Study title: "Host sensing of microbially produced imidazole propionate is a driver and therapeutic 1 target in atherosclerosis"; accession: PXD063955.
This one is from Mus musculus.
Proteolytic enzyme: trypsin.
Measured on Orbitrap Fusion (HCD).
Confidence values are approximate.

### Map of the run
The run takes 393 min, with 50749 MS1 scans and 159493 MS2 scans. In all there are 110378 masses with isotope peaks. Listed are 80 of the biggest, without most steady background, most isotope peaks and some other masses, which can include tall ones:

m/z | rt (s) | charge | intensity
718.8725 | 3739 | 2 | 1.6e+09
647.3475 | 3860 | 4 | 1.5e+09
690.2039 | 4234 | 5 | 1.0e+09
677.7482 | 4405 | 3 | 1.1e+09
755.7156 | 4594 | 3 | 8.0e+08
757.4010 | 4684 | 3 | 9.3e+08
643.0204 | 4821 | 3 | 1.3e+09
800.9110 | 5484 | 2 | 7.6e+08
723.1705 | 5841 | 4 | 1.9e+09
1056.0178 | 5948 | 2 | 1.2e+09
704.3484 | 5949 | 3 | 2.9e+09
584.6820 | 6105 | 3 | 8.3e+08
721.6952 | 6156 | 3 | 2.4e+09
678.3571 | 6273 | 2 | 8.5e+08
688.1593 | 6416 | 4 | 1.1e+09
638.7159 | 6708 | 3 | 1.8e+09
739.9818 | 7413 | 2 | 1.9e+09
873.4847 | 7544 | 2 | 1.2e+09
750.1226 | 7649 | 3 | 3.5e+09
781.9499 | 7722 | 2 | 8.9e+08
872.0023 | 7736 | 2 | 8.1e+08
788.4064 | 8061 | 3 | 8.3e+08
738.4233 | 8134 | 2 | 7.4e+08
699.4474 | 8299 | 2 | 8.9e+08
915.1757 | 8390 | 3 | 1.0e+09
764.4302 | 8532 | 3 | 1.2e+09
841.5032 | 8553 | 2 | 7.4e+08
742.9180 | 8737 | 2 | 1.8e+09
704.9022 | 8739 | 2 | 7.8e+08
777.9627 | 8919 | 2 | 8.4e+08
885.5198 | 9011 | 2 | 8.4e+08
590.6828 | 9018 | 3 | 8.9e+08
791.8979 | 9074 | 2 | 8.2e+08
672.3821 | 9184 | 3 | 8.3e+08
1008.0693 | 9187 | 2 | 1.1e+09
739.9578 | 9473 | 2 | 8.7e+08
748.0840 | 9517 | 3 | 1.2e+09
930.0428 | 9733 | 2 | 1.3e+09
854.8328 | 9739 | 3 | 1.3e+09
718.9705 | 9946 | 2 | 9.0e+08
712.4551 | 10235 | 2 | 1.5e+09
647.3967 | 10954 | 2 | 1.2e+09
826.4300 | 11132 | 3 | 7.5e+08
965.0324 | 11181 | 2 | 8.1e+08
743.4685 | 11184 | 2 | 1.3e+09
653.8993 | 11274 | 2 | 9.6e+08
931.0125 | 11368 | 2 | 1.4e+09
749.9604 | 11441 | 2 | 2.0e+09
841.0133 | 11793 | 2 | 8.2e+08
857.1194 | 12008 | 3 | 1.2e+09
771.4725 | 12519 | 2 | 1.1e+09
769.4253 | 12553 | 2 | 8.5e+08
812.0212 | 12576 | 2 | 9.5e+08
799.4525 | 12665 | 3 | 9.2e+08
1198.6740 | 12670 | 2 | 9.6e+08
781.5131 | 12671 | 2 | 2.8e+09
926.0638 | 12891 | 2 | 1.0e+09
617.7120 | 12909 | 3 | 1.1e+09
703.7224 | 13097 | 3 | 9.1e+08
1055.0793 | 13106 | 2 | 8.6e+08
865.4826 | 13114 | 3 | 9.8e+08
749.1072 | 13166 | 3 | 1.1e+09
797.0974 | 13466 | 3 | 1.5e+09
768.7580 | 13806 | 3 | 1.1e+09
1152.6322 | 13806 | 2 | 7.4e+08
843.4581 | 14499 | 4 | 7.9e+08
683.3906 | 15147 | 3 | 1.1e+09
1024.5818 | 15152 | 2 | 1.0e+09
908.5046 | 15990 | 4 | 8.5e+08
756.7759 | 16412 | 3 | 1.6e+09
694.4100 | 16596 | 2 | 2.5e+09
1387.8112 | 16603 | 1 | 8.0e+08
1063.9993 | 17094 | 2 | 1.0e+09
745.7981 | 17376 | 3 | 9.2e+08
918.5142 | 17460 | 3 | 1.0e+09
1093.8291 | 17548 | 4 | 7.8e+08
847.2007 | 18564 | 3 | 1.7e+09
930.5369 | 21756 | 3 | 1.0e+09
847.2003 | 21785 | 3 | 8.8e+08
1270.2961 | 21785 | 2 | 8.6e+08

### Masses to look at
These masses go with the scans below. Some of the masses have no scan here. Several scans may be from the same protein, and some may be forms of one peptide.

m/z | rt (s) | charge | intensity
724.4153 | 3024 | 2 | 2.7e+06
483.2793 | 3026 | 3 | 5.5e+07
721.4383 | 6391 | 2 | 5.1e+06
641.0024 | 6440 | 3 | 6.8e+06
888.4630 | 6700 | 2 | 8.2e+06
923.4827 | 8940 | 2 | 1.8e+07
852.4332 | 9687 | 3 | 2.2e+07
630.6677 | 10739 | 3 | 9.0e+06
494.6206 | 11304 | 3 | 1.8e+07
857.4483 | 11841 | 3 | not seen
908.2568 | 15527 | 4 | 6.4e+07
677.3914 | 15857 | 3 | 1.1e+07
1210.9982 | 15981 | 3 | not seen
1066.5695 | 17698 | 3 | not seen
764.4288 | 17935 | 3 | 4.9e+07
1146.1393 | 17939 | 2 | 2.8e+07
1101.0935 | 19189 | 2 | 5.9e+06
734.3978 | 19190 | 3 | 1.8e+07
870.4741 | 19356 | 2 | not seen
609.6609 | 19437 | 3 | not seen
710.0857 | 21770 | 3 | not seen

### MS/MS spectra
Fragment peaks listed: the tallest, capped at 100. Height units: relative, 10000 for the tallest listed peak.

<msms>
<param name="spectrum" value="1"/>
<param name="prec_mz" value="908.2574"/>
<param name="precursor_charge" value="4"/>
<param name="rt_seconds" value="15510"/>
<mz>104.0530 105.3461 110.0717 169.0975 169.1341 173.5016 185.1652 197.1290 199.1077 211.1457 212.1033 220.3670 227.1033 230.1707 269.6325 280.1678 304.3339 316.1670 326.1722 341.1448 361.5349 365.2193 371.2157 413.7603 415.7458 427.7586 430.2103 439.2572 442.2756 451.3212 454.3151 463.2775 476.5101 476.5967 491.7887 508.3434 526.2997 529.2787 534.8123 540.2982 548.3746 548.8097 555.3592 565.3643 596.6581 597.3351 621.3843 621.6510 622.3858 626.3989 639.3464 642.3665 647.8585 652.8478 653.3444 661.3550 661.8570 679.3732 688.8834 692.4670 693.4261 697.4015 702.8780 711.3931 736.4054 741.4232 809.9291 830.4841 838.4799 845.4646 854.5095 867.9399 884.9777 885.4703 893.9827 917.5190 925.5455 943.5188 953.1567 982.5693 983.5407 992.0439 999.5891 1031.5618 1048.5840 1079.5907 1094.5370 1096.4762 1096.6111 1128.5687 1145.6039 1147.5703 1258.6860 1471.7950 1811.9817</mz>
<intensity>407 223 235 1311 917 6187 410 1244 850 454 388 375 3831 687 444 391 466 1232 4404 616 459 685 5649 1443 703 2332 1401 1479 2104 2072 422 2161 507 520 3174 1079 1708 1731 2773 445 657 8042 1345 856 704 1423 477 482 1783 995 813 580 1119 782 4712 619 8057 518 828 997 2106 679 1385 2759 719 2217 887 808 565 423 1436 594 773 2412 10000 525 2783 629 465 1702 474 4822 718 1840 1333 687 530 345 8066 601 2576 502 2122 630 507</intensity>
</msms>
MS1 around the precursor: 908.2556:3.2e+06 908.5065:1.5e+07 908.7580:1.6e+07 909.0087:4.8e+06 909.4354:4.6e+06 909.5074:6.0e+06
Best candidate: [TMTpro]-HIADLAGNPEVILPVPAFNVINGGSHAGNK[TMTpro], confident, 99%
Interpreted peaks: 110.0717 = imm. H, 169.0975 = internal PA, 169.1341 = internal PV-28, 197.1290 = internal PV, 199.1077 = internal PE-28, 211.1457 = internal LP, 212.1033 = internal NP, 227.1033 = internal PE, 316.1670 = internal PAF, 326.1722 = internal PEV, 341.1448 = internal NPE, 365.2193 = internal PVPA, 371.2157 = b4(2+), 415.7458 = y5(2+), 427.7586 = b5(2+), 430.2103 = internal PAFN, 439.2572 = internal PEVI, 442.2756 = b1, 451.3212 = y1, 463.2775 = b6(2+), 491.7887 = b7(2+), 529.2787 = internal PAFNV, 540.2982 = y13(3+), 548.8097 = b8(2+), 555.3592 = b2, 565.3643 = y2, 597.3351 = b9(2+), 622.3858 = y3, 626.3989 = b3, 642.3665 = internal PAFNVI, 652.8478 = b10-18(2+), 653.3444 = b10-17(2+), 661.8570 = b10(2+), 693.4261 = y4, 702.8780 = b11-17(2+), 711.3931 = b11(2+), 736.4054 = y12(2+), 741.4232 = b4, 830.4841 = y5, 845.4646 = y14(2+), 854.5095 = b5, 884.9777 = y15-18(2+), 885.4703 = y15-17(2+), 893.9827 = y15(2+), 917.5190 = y6, 925.5455 = b6, 943.5188 = y16(2+), 982.5693 = b7, 983.5407 = y17-17(2+), 992.0439 = y17(2+), 1031.5618 = y8, 1048.5840 = y18(2+), 1079.5907 = b8-17, 1096.6111 = b8, 1128.5687 = y9-17, 1145.6039 = y9, 1258.6860 = y10, 1471.7950 = y12

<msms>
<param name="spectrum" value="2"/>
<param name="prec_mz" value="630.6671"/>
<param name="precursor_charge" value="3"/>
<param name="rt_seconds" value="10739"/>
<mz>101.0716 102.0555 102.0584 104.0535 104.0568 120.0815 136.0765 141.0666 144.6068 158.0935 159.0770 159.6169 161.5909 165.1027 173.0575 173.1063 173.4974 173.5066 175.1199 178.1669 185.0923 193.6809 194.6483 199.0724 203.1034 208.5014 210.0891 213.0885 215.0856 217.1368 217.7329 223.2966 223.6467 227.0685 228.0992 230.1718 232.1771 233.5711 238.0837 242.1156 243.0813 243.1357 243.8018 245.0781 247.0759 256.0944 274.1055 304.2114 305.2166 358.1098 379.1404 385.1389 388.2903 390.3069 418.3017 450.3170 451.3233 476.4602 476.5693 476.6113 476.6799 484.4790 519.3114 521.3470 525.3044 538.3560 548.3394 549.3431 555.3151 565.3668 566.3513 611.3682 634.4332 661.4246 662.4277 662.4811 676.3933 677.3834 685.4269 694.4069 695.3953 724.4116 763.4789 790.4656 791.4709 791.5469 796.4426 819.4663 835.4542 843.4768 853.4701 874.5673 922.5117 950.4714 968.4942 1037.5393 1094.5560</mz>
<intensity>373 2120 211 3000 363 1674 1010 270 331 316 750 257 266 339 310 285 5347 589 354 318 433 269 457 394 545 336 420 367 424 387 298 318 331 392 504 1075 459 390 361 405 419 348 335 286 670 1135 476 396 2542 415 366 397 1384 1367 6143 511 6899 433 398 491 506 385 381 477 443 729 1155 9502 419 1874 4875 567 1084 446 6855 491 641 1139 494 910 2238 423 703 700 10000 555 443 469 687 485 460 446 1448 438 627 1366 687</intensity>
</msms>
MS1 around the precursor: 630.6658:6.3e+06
Best candidate: [TMTpro]-LMIEMDGTEN[Deamidated]K[TMTpro], confident, 98%
Interpreted peaks: 102.0555 = imm. E, 104.0535 = imm. M, 141.0666 = internal GT-18, 159.0770 = internal GT, 173.0575 = internal DG, 227.0685 = internal EN[Deamidated]-18, 243.1357 = internal IE, 245.0781 = internal EN[Deamidated], 247.0759 = internal MD, 256.0944 = internal DGT-18, 274.1055 = internal DGT, 305.2166 = cleaved tag, 390.3069 = a1, 418.3017 = b1, 451.3233 = y1, 521.3470 = a2, 548.3394 = y2-18, 549.3431 = b2, 566.3513 = y2, 634.4332 = a3, 662.4277 = b3, 677.3834 = y3-18, 695.3953 = y3, 763.4789 = a4, 791.4709 = b4, 796.4426 = y4, 835.4542 = y5-18, 853.4701 = y5, 922.5117 = b5, 968.4942 = y6, 1037.5393 = b6, 1094.5560 = b7

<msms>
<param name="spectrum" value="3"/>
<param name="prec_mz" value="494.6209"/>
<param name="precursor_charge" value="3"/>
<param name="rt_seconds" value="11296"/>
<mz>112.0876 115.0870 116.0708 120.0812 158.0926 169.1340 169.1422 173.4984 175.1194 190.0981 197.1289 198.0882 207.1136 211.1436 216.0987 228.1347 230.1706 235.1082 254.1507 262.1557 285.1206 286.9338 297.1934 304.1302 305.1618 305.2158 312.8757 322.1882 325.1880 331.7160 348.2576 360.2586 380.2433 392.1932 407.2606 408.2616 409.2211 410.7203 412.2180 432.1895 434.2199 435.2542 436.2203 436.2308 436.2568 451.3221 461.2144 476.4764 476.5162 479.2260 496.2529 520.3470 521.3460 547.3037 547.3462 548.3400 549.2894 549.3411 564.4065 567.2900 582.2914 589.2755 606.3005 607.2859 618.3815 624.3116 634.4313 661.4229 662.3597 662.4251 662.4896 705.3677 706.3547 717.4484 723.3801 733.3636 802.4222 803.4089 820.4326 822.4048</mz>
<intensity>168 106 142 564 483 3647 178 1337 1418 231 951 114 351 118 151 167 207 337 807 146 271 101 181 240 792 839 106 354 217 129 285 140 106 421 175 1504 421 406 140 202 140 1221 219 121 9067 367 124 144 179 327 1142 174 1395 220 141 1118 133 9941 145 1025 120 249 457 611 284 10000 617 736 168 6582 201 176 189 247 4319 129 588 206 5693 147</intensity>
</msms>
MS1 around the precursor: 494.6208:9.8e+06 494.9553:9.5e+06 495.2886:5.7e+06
Best candidate: [TMTpro]-MILPVGASSFR, confident, 99%
Interpreted peaks: 112.0876 = imm. R-17, 120.0812 = imm. F, 158.0926 = y1-17, 169.1340 = internal PV-28, 175.1194 = y1, 197.1289 = internal PV, 198.0882 = internal GAS-18, 207.1136 = internal SF-28, 211.1436 = internal LP, 216.0987 = internal GAS, 228.1347 = internal VGA, 235.1082 = internal SF, 254.1507 = internal PVG, 305.1618 = y2-17, 305.2158 = cleaved tag, 322.1882 = y2, 325.1880 = internal PVGA, 392.1932 = y3-17, 408.2616 = a1, 409.2211 = y3, 410.7203 = y8(2+), 412.2180 = internal PVGAS, 436.2568 = b1, 479.2260 = y4-17, 496.2529 = y4, 521.3460 = a2, 549.3411 = b2, 567.2900 = y5, 606.3005 = y6-18, 607.2859 = y6-17, 624.3116 = y6, 634.4313 = a3, 662.4251 = b3, 705.3677 = y7-18, 706.3547 = y7-17, 723.3801 = y7, 802.4222 = y8-18, 803.4089 = y8-17, 820.4326 = y8

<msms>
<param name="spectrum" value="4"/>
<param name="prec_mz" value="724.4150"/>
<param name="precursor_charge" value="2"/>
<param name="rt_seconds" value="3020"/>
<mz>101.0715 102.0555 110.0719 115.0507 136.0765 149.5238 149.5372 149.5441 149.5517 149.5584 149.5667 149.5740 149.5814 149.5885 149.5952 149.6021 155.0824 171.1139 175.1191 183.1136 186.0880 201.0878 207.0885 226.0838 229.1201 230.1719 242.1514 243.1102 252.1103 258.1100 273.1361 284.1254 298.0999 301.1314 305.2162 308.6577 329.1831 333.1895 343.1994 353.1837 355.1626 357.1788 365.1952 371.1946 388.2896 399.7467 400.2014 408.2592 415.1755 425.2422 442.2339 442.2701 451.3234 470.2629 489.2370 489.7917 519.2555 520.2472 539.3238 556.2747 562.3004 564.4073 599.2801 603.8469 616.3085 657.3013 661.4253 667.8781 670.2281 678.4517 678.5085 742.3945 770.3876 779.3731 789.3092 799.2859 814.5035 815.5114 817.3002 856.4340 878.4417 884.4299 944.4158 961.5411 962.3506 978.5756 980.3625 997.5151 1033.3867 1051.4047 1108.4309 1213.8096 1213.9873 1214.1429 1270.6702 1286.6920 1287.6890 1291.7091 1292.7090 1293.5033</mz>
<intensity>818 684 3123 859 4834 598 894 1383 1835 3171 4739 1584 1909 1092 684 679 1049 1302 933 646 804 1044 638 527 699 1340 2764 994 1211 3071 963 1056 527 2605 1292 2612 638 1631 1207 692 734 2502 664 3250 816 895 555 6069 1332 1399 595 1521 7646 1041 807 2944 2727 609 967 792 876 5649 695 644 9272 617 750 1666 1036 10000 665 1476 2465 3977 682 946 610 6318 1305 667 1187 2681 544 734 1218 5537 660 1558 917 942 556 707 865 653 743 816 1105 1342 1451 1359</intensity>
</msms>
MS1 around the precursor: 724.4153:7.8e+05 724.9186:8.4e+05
Best candidate: IGAEVYHNLK[TMTpro], confident, 99%
Interpreted peaks: 102.0555 = imm. E, 110.0719 = imm. H, 136.0765 = imm. Y, 171.1139 = b2, 242.1514 = b3, 258.1100 = internal GAE, 305.2162 = cleaved tag, 343.1994 = a4, 353.1837 = b4-18, 357.1788 = internal GAEV, 365.1952 = internal HNL, 371.1946 = b4, 400.2014 = internal VYH, 415.1755 = internal YHN, 442.2701 = a5, 451.3234 = y1, 470.2629 = b5, 489.7917 = y5(2+), 539.3238 = y6(2+), 564.4073 = y2, 603.8469 = y7(2+), 661.4253 = y3-17, 667.8781 = y9(2+), 678.4517 = y3, 742.3945 = a7, 770.3876 = b7, 815.5114 = y4, 856.4340 = a8, 884.4299 = b8, 961.5411 = y5-17, 978.5756 = y5, 997.5151 = b9

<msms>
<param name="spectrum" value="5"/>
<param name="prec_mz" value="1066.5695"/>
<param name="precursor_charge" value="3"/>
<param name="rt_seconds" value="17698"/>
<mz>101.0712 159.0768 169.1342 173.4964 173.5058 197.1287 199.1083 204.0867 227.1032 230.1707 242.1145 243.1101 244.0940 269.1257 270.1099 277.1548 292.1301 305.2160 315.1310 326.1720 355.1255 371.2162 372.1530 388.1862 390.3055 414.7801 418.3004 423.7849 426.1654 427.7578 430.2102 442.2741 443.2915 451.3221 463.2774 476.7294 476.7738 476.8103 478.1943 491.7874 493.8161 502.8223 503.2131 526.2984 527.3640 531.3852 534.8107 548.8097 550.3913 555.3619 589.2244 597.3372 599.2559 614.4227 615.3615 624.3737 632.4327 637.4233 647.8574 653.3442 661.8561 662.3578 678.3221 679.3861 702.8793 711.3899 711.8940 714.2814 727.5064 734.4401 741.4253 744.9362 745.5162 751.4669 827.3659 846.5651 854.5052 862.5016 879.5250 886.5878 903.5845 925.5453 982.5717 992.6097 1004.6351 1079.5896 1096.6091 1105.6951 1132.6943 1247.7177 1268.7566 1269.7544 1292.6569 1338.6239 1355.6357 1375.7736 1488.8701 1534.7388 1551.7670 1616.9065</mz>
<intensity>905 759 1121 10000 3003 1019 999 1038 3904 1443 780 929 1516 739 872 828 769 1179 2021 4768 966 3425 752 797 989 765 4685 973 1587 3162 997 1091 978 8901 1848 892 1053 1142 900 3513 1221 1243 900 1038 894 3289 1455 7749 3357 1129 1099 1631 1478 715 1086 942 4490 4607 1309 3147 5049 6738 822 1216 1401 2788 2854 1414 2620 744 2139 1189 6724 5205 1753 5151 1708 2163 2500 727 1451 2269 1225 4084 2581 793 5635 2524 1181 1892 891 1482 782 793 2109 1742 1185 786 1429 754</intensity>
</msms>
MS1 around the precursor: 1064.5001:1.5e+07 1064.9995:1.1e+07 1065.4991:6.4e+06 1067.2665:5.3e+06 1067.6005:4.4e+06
Relative to scan 1, the neutral mass is about 432.31 Da lighter. Shared peaks include scan 1's b6(2+), b7, b7(2+), b8, b8(2+), b9(2+), b10(2+) and b11(2+). Moved by the same mass: that scan's y8 to 599.2559 (y7 here).
Best candidate: [TMTpro]-HIADLAGNPEVILPVPAFNVINGGSHAGN, probable, 90%
Interpreted peaks: 243.1101 = y5(2+), 244.0940 = y3-17, 269.1257 = internal GNP, 305.2160 = cleaved tag, 326.1720 = internal PEV, 371.2162 = b4(2+), 427.7578 = b5(2+), 430.2102 = internal PAFN, 442.2741 = b1, 463.2774 = b6(2+), 491.7874 = b7(2+), 527.3640 = a2, 548.8097 = b8(2+), 555.3619 = b2, 597.3372 = b9(2+), 599.2559 = y7, 653.3442 = b10-17(2+), 661.8561 = b10(2+), 662.3578 = b10(2+) M+1, 702.8793 = b11-17(2+), 711.3899 = b11(2+), 711.8940 = b11(2+) M+1, 741.4253 = b4, 854.5052 = b5, 925.5453 = b6, 982.5717 = b7, 1079.5896 = b8-17, 1096.6091 = b8

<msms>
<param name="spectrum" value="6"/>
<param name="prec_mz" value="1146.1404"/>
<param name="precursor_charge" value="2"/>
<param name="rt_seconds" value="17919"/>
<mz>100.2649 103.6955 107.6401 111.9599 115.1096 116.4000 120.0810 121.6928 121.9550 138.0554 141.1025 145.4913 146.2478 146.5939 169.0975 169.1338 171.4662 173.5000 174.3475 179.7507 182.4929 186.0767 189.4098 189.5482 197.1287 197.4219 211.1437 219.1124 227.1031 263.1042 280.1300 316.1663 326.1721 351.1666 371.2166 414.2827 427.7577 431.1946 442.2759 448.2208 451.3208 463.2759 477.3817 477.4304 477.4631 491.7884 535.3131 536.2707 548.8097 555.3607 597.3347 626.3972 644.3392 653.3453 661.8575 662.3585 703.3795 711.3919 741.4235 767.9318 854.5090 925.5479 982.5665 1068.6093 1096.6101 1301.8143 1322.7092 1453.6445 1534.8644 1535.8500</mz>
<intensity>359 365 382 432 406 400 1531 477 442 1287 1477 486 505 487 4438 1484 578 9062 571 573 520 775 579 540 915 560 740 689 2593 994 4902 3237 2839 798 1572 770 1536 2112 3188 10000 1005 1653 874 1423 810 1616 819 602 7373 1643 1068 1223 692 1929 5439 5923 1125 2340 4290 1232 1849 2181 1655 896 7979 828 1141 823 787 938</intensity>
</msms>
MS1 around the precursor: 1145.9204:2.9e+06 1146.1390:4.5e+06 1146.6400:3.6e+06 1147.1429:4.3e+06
Against scan 5, the neutral mass is about 906.42 Da lighter. Recurring here: scan 5's b4, b5, b6, b7, b8, b9(2+), b10(2+) and b11(2+).
Best candidate: [TMTpro]-HIADLAGNPEVILPVPAFN, confident, 99%
Interpreted peaks: 120.0810 = imm. F, 141.1025 = internal PA-28, 169.0975 = internal PA, 169.1338 = internal PV-28, 197.1287 = internal PV, 211.1437 = internal LP, 219.1124 = internal AF, 227.1031 = internal PE, 263.1042 = y2-17, 280.1300 = y2, 316.1663 = internal PAF, 326.1721 = internal PEV, 351.1666 = y3, 414.2827 = a1, 431.1946 = y4-17, 442.2759 = b1, 448.2208 = y4, 555.3607 = b2, 597.3347 = b9(2+), 626.3972 = b3, 644.3392 = y6, 653.3453 = b10-17(2+), 661.8575 = b10(2+), 662.3585 = b10(2+) M+1, 711.3919 = b11(2+), 741.4235 = b4, 767.9318 = b12(2+), 854.5090 = b5, 925.5479 = b6, 982.5665 = b7, 1068.6093 = a8, 1096.6101 = b8, 1322.7092 = b10, 1534.8644 = b12

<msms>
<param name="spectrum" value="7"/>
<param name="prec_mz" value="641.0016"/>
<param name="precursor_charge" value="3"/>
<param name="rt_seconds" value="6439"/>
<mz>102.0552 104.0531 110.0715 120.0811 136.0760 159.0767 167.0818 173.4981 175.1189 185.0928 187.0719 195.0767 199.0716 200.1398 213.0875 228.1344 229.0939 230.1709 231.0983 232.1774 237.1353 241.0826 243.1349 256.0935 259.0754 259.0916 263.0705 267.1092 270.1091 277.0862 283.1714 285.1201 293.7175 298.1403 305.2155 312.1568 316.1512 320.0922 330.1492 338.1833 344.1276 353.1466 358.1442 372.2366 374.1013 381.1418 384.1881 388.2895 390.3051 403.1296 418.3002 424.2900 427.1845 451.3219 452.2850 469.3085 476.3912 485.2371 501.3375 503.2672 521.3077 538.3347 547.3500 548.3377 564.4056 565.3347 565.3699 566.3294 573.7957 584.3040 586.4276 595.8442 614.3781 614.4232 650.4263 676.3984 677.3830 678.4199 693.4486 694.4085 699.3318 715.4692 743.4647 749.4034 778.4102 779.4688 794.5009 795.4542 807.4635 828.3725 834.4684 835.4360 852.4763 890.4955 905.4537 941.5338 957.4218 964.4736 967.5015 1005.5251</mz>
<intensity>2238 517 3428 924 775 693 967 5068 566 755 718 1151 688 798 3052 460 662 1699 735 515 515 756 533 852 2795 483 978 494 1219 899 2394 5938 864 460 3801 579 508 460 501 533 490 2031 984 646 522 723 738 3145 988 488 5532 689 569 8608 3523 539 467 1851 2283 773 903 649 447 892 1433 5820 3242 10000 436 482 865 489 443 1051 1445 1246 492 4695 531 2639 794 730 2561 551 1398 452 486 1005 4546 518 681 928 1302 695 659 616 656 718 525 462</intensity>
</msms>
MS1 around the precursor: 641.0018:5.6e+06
Best candidate: [TMTpro]-LM[Oxidation]IEM[Oxidation]DGTENK[TMTpro], confident, 99%
Interpreted peaks: 102.0552 = imm. E, 104.0531 = imm. M, 305.2155 = cleaved tag, 320.0922 = internal M[Oxidation]DG, 390.3051 = a1, 418.3002 = b1, 451.3219 = y1, 501.3375 = b2-64, 547.3500 = y2-18, 548.3377 = y2-17, 565.3347 = b2, 565.3699 = y2, 614.4232 = b3-64, 650.4263 = a3, 676.3984 = y3-18, 677.3830 = y3-17, 678.4199 = b3, 694.4085 = y3, 743.4647 = b4-64, 779.4688 = a4, 795.4542 = y4, 807.4635 = b4, 834.4684 = y5-18, 852.4763 = y5, 890.4955 = b5-64, 967.5015 = y6, 1005.5251 = b6-64
Another precursor seems to contribute: [TMTpro]-FNPDGEEEDVTVHE, charge 3, m/z 640.96; its peaks: 285.1201 = y2, 384.1881 = y3, 485.2371 = y4, 566.3294 = b2, 584.3040 = y5, 699.3318 = y6, 778.4102 = b4, 828.3725 = y7, 957.4218 = y8, 964.4736 = b6

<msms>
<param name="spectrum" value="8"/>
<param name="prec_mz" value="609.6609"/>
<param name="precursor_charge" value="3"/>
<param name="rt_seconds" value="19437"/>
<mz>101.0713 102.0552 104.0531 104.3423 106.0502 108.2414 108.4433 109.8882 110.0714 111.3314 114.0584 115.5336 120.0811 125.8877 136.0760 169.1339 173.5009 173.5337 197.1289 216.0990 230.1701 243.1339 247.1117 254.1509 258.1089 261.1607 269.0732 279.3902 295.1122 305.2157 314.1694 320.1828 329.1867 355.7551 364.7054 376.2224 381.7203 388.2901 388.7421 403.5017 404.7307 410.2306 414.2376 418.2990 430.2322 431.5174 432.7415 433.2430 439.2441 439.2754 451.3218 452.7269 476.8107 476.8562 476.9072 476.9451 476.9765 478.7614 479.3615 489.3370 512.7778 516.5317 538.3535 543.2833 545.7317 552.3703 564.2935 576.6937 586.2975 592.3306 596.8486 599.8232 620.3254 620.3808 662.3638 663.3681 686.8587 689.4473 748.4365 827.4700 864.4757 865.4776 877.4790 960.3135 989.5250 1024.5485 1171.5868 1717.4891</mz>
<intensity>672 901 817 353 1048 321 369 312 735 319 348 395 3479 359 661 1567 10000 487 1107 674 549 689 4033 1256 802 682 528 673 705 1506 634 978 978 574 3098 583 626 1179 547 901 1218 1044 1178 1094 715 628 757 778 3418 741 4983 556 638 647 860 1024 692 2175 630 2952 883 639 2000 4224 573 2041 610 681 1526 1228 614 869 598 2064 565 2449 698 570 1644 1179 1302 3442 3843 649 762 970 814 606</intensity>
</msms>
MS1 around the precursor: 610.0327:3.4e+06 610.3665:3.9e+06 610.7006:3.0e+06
Best candidate: [TMTpro]-LAMQEFM[Oxidation]ILPVGAS, confident, 99%
Interpreted peaks: 101.0713 = imm. Q, 102.0552 = imm. E, 104.0531 = imm. M, 106.0502 = y1, 120.0811 = imm. F, 216.0990 = y3-18, 305.2157 = cleaved tag, 418.2990 = b1, 430.2322 = y5, 489.3370 = b2, 620.3808 = b3, 748.4365 = b4, 877.4790 = b5, 1024.5485 = b6, 1171.5868 = b7

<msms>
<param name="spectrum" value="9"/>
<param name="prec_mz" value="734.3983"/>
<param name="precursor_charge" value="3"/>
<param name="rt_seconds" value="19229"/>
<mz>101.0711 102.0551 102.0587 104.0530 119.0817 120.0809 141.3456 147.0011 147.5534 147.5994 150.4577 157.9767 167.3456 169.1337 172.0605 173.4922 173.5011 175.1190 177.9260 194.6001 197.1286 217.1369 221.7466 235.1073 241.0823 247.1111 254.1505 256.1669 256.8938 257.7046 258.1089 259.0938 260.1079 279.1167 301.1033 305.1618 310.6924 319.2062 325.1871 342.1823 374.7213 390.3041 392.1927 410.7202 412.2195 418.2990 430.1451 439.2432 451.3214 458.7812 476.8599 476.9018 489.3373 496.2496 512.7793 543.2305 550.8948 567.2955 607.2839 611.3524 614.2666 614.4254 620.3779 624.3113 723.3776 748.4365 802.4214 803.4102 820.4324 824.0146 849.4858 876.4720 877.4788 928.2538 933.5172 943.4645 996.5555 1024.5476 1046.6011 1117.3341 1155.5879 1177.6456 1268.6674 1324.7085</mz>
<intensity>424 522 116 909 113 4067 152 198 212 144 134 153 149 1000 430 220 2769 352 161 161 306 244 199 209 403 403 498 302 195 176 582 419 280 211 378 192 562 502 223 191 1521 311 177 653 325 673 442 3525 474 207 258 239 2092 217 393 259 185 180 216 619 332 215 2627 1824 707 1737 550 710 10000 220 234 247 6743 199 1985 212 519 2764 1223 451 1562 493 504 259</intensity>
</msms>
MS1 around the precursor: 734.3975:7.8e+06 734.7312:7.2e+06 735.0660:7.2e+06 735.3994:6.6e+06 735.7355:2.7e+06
Compared with scan 3, the neutral mass is about 719.33 Da heavier. The peaks in common include that scan's y1, y4, y5, y6, y7, y8 and y8(2+). Moved by the same mass: that scan's b1 to 1155.5879 (b7 here), b2 to 1268.6674 (b8 here).
Best candidate: [TMTpro]-LAMQEFMILPVGASSFR, confident, 99%
Interpreted peaks: 101.0711 = imm. Q, 102.0551 = imm. E, 104.0530 = imm. M, 120.0809 = imm. F, 169.1337 = internal PV-28, 175.1190 = y1, 197.1286 = internal PV, 235.1073 = internal SF, 254.1505 = internal PVG, 258.1089 = internal QE, 260.1079 = internal MQ, 279.1167 = internal FM, 305.1618 = y2-17, 325.1871 = internal PVGA, 390.3041 = a1, 392.1927 = y3-17, 410.7202 = y8(2+), 412.2195 = internal PVGAS, 418.2990 = b1, 489.3373 = b2, 496.2496 = y4, 567.2955 = y5, 607.2839 = y6-17, 620.3779 = b3, 624.3113 = y6, 723.3776 = y7, 748.4365 = b4, 802.4214 = y8-18, 803.4102 = y8-17, 820.4324 = y8, 849.4858 = a5, 877.4788 = b5, 933.5172 = y9, 996.5555 = a6, 1024.5476 = b6, 1046.6011 = y10, 1155.5879 = b7, 1177.6456 = y11, 1268.6674 = b8, 1324.7085 = y12

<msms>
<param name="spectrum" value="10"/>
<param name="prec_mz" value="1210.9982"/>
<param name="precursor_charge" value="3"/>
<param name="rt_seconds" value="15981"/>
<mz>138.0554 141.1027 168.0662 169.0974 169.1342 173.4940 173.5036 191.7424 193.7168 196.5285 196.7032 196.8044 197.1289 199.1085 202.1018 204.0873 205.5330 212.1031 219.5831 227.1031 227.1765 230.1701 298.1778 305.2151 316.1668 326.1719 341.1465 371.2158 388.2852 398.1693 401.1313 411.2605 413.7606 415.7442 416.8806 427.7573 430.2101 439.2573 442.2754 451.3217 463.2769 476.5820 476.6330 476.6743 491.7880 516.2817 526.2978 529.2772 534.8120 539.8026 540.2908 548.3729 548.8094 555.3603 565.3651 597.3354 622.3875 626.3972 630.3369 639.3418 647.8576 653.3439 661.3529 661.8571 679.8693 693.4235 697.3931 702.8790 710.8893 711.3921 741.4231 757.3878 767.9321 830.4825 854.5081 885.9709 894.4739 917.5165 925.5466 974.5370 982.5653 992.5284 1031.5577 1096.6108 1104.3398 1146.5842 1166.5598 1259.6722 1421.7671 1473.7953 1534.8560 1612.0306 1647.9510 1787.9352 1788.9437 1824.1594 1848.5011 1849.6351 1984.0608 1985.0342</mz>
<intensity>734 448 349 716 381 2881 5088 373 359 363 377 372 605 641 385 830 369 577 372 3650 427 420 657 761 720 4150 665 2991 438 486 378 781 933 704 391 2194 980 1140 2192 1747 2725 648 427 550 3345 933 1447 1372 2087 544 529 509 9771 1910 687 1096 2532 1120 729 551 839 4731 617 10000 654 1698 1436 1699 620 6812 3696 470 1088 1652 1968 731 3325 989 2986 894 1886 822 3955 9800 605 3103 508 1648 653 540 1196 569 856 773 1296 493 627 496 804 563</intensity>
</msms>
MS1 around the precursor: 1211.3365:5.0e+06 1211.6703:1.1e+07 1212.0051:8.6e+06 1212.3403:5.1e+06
Against scan 1, the neutral mass is about 0.97 Da heavier. Recurring here: that scan's y1, y2, y3, y4, y5, y5(2+), y6 and y8. Shifted by that mass, divided by the ion's charge: that scan's y9 to 1146.5842, y10 to 1259.6722, y15(2+) to 894.4739, y17(2+) to 992.5284.
Best candidate: [TMTpro]-HIADLAGNPEVILPVPAFNVIN[Deamidated]GGSHAGNK[TMTpro], confident, 99%
Interpreted peaks: 141.1027 = internal PA-28, 169.0974 = internal PA, 169.1342 = internal PV-28, 197.1289 = internal PV, 199.1085 = internal PE-28, 212.1031 = internal NP, 227.1031 = internal PE, 227.1765 = internal IL, 305.2151 = cleaved tag, 316.1668 = internal PAF, 326.1719 = internal PEV, 341.1465 = internal NPE, 371.2158 = b4(2+), 398.1693 = internal GNPE, 415.7442 = y5(2+), 427.7573 = b5(2+), 430.2101 = internal PAFN, 439.2573 = internal PEVI, 442.2754 = b1, 451.3217 = y1, 463.2769 = b6(2+), 491.7880 = b7(2+), 516.2817 = y8(2+), 529.2772 = internal PAFNV, 539.8026 = b8-18(2+), 540.2908 = b8-17(2+), 548.8094 = b8(2+), 555.3603 = b2, 565.3651 = y2, 597.3354 = b9(2+), 622.3875 = y3, 626.3972 = b3, 630.3369 = y10(2+), 653.3439 = b10-17(2+), 661.8571 = b10(2+), 679.8693 = y11(2+), 693.4235 = y4, 702.8790 = b11-17(2+), 711.3921 = b11(2+), 741.4231 = b4, 767.9321 = b12(2+), 830.4825 = y5, 854.5081 = b5, 894.4739 = y15(2+), 917.5165 = y6, 925.5466 = b6, 974.5370 = y7, 982.5653 = b7, 992.5284 = y17(2+), 1031.5577 = y8, 1096.6108 = b8, 1146.5842 = y9, 1259.6722 = y10, 1421.7671 = b11, 1534.8560 = b12, 1647.9510 = b13, 1787.9352 = y15, 1788.9437 = y15 M+1, 1984.0608 = y17

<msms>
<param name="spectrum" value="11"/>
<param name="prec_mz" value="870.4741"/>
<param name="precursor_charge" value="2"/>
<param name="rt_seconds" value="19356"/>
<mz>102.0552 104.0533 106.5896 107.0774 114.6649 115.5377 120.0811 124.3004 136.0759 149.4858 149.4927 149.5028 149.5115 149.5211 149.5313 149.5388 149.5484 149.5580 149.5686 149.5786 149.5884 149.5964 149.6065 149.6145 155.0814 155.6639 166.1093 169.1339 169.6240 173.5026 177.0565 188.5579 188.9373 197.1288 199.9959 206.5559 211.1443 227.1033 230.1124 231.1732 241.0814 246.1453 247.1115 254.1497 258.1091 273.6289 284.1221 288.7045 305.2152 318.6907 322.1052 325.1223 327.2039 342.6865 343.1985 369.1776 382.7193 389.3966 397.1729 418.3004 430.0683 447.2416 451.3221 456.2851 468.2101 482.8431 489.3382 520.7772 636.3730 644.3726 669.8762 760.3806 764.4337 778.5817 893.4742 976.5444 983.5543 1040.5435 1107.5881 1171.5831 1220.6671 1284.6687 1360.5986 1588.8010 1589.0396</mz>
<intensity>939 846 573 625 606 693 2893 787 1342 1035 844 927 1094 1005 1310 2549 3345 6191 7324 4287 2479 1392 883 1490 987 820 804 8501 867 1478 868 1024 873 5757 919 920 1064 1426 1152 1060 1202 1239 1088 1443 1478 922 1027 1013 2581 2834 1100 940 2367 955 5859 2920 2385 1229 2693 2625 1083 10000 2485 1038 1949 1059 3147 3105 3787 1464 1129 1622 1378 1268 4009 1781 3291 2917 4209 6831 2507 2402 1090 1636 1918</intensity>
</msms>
Compared with scan 8, this peptide measures about 87.03 Da lighter. Shared peaks include that scan's b1, b2 and b7. Shifted by that mass: that scan's y5 to 343.1985 (y4 here).
Best candidate: [TMTpro]-LAM[Oxidation]QEFMILPVGA, confident, 99%
Interpreted peaks: 102.0552 = imm. E, 104.0533 = imm. M, 120.0811 = imm. F, 246.1453 = y3, 254.1497 = internal PVG, 305.2152 = cleaved tag, 343.1985 = y4, 418.3004 = b1, 456.2851 = y5, 489.3382 = b2, 636.3730 = b3, 764.4337 = b4, 893.4742 = b5, 976.5444 = b6-64, 1040.5435 = b6, 1107.5881 = b7-64, 1171.5831 = b7, 1220.6671 = b8-64, 1284.6687 = b8

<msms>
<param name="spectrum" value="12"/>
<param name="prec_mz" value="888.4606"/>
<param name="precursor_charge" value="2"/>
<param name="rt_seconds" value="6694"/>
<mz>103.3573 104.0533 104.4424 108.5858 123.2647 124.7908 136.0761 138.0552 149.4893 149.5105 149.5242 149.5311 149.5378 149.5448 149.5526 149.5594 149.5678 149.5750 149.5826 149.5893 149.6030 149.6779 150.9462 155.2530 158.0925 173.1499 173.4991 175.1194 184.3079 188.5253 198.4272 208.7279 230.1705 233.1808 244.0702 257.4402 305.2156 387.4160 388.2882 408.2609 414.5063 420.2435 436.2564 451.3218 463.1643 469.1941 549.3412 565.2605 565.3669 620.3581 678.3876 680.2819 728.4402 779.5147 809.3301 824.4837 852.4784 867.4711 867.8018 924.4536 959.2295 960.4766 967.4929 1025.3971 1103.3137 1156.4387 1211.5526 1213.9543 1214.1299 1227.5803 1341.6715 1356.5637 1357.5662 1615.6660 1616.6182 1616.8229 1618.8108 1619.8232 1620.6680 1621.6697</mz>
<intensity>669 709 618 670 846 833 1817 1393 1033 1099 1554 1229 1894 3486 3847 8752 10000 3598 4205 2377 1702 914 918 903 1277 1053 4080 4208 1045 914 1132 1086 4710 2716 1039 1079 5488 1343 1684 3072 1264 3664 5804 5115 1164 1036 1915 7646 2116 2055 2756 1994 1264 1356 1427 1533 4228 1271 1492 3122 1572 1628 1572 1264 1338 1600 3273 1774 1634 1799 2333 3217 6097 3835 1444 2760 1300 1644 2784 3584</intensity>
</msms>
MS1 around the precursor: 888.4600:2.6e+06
Compared with scan 7, this peptide measures about 145.08 Da lighter. Shared peaks include scan 7's y1, y2 and y5.
Best candidate: [TMTpro]-MIEMDGTENK[TMTpro], confident, 99%
Interpreted peaks: 104.0533 = imm. M, 305.2156 = cleaved tag, 408.2609 = a1, 436.2564 = b1, 451.3218 = y1, 549.3412 = b2, 565.3669 = y2, 678.3876 = b3, 852.4784 = y5, 924.4536 = b5, 1211.5526 = b8, 1227.5803 = y8

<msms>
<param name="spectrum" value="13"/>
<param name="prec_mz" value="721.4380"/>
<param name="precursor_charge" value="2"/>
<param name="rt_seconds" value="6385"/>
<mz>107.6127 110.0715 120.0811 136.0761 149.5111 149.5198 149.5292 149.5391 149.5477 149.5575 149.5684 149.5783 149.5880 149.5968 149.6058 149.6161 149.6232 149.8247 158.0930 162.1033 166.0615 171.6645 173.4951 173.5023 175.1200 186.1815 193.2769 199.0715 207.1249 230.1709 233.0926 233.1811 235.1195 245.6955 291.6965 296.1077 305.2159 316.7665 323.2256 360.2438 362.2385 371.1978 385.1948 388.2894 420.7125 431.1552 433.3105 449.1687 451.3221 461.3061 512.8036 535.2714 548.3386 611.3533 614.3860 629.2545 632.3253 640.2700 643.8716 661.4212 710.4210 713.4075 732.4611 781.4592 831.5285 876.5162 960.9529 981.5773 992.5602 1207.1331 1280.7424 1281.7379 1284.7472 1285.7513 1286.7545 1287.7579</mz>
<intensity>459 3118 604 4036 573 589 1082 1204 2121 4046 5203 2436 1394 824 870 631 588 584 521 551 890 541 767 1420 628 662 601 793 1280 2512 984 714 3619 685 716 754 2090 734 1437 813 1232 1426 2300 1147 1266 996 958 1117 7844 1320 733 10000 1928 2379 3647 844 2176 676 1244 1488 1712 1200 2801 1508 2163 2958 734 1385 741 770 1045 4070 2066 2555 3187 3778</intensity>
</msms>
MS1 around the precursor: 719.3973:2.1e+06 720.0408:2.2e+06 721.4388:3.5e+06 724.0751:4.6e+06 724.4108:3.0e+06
Best candidate: [TMTpro]-GVSLAVC[Carbamidomethyl]K[TMTpro], confident, 99%
Interpreted peaks: 305.2159 = cleaved tag, 362.2385 = b1, 433.3105 = a2, 451.3221 = y1, 461.3061 = b2, 548.3386 = b3, 611.3533 = y2, 661.4212 = b4, 710.4210 = y3, 732.4611 = b5, 781.4592 = y4, 831.5285 = b6, 981.5773 = y6

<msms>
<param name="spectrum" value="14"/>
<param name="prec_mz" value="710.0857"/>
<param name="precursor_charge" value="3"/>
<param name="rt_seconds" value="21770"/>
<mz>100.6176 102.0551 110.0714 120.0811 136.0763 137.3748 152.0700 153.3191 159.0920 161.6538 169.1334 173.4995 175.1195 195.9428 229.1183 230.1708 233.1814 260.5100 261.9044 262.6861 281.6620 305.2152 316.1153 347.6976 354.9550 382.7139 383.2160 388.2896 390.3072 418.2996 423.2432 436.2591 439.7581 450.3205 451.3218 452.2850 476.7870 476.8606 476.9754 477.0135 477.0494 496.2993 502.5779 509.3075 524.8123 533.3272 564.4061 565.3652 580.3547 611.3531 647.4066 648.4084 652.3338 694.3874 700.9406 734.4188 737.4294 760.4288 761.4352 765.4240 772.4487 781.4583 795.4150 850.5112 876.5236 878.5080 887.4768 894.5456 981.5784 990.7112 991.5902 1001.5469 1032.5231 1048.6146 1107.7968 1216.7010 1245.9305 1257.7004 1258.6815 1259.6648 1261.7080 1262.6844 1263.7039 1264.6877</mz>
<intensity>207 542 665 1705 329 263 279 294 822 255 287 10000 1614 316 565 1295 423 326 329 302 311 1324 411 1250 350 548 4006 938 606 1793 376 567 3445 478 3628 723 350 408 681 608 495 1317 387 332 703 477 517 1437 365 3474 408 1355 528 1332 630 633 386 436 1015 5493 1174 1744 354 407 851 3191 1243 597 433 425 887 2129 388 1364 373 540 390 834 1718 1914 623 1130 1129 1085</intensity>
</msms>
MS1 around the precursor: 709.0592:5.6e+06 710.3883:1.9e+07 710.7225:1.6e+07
Compared with scan 13, this peptide measures about 686.37 Da heavier. Recurring here: that scan's y1, y2, y4 and y6. Moved by the same mass: scan 13's b1 to 1048.6146 (b8 here).
Best candidate: [TMTpro]-FGANAILGVSLAVC[Carbamidomethyl]K[TMTpro], confident, 99%
Interpreted peaks: 120.0811 = imm. F, 305.2152 = cleaved tag, 451.3218 = y1, 452.2850 = b1, 509.3075 = b2, 611.3531 = y2, 694.3874 = b4, 737.4294 = a5, 765.4240 = b5, 781.4583 = y4, 850.5112 = a6, 878.5080 = b6, 894.5456 = y5, 981.5784 = y6, 991.5902 = b7, 1048.6146 = b8, 1216.7010 = b10-18

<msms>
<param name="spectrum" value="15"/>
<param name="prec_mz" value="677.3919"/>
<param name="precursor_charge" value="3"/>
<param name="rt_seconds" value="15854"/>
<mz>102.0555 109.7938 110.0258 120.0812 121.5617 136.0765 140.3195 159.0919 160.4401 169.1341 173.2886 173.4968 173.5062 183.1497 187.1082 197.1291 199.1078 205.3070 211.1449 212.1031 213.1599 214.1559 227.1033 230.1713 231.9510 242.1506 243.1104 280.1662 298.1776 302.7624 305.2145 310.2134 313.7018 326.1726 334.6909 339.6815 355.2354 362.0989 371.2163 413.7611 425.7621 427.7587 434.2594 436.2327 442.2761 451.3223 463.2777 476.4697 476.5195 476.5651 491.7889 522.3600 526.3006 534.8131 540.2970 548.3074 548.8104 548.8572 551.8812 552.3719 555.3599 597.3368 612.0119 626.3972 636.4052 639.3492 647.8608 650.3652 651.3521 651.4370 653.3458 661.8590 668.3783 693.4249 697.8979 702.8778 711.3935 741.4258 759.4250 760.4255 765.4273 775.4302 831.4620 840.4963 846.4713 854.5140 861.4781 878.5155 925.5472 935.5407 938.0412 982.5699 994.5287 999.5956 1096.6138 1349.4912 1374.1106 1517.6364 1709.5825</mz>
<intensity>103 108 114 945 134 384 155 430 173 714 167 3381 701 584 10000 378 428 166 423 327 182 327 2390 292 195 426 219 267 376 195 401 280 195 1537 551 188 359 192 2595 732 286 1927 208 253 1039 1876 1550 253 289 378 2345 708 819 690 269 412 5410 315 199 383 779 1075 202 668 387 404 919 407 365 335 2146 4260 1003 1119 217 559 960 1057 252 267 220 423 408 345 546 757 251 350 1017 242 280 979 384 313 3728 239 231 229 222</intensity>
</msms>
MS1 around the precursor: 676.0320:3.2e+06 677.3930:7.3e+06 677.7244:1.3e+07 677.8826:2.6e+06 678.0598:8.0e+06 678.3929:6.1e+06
Against scan 6, the neutral mass is about 261.11 Da lighter. Recurring here: that scan's b4, b5, b6, b7, b8, b9(2+), b10(2+) and b11(2+). Shifted by that mass: that scan's y4 to 187.1082 (y2 here).
Best candidate: [TMTpro]-HIADLAGNPEVILPVPA, confident, 99%
Interpreted peaks: 102.0555 = imm. E, 169.1341 = internal PV-28, 183.1497 = internal LP-28, 187.1082 = y2, 197.1291 = internal PV, 199.1078 = internal PE-28, 211.1449 = internal LP, 212.1031 = internal NP, 213.1599 = internal VI, 227.1033 = internal PE, 242.1506 = internal LAG, 243.1104 = internal AGN, 305.2145 = cleaved tag, 310.2134 = internal LPV, 313.7018 = b3(2+), 326.1726 = internal PEV, 371.2163 = b4(2+), 427.7587 = b5(2+), 442.2761 = b1, 463.2777 = b6(2+), 491.7889 = b7(2+), 540.2970 = b8-17(2+), 548.8104 = b8(2+), 555.3599 = b2, 597.3368 = b9(2+), 626.3972 = b3, 653.3458 = b10-17(2+), 661.8590 = b10(2+), 702.8778 = b11-17(2+), 711.3935 = b11(2+), 741.4258 = b4, 759.4250 = b12-17(2+), 854.5140 = b5, 925.5472 = b6, 982.5699 = b7, 1096.6138 = b8

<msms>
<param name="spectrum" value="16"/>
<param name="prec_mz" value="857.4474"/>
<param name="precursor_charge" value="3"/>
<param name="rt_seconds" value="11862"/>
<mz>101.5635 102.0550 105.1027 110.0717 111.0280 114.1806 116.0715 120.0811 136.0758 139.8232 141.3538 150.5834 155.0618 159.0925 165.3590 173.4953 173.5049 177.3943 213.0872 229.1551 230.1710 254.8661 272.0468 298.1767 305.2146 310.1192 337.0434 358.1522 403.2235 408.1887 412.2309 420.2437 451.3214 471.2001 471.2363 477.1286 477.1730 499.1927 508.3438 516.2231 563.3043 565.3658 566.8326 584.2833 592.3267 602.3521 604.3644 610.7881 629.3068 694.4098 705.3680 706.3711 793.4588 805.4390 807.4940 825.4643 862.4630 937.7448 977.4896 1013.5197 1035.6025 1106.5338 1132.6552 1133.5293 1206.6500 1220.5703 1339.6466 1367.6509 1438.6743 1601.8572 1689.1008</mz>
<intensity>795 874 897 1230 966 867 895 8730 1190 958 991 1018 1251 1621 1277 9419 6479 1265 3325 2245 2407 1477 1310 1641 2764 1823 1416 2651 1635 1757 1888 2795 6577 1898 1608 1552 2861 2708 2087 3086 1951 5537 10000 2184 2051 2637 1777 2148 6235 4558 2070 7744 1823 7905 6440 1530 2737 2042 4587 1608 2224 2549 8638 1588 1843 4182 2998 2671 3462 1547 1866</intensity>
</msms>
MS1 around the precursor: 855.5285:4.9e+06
Best candidate: [TMTpro]-DATNVGDEGGFAPN[Deamidated]ILENK[TMTpro], probable, 95%
Interpreted peaks: 102.0550 = imm. E, 120.0811 = imm. F, 213.0872 = internal PN[Deamidated], 305.2146 = cleaved tag, 420.2437 = b1, 451.3214 = y1, 565.3658 = y2, 566.8326 = y7(2+), 592.3267 = b3, 602.3521 = y8(2+), 694.4098 = y3, 706.3711 = b4, 805.4390 = b5, 807.4940 = y4, 862.4630 = b6, 977.4896 = b7, 1035.6025 = y6, 1106.5338 = b8, 1132.6552 = y7, 1220.5703 = b10, 1339.6466 = a11, 1367.6509 = b11, 1438.6743 = b12

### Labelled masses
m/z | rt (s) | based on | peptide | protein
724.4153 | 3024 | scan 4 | IGAEVYHNLK[TMTpro] | Eno1
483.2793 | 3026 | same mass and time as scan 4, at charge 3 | IGAEVYHNLK[TMTpro] | Eno1
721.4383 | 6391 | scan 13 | [TMTpro]-GVSLAVC[Carbamidomethyl]K[TMTpro] | Eno1 (or a close relative)
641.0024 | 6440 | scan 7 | [TMTpro]-LM[Oxidation]IEM[Oxidation]DGTENK[TMTpro] | Eno1
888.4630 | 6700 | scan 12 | [TMTpro]-MIEMDGTENK[TMTpro] | Eno1
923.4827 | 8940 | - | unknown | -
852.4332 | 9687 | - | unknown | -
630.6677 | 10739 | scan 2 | [TMTpro]-LMIEMDGTEN[Deamidated]K[TMTpro] | Eno1
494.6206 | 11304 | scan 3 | [TMTpro]-MILPVGASSFR | Eno1
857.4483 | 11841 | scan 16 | [TMTpro]-DATNVGDEGGFAPN[Deamidated]ILENK[TMTpro] | Eno1
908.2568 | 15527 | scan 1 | [TMTpro]-HIADLAGNPEVILPVPAFNVINGGSHAGNK[TMTpro] | Eno1
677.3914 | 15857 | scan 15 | [TMTpro]-HIADLAGNPEVILPVPA | Eno1
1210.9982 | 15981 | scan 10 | [TMTpro]-HIADLAGNPEVILPVPAFNVIN[Deamidated]GGSHAGNK[TMTpro] | Eno1
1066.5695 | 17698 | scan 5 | [TMTpro]-HIADLAGNPEVILPVPAFNVINGGSHAGN | Eno1
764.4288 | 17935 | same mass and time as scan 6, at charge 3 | [TMTpro]-HIADLAGNPEVILPVPAFN | Eno1
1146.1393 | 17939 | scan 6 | [TMTpro]-HIADLAGNPEVILPVPAFN | Eno1
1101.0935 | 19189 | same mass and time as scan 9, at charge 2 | [TMTpro]-LAMQEFMILPVGASSFR | Eno1
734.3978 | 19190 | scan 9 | [TMTpro]-LAMQEFMILPVGASSFR | Eno1
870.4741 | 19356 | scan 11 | [TMTpro]-LAM[Oxidation]QEFMILPVGA | Eno1 (or a close relative)
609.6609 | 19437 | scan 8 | [TMTpro]-LAMQEFM[Oxidation]ILPVGAS | Eno1 (or a close relative)
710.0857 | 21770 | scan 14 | [TMTpro]-FGANAILGVSLAVC[Carbamidomethyl]K[TMTpro] | Eno1 (or a close relative)

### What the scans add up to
- Scans 1, 2, 3, 4, 5, 6, 7, 8, 9, 10, 11, 12, 13, 14, 15 and 16: 14 peptides of Alpha-enolase (Eno1, P17182). These scans cover residues 93-103, 106-120, 133-179, 184-193 and 203-221 of its 434 residues. 4 of the peptides could also come from a close relative.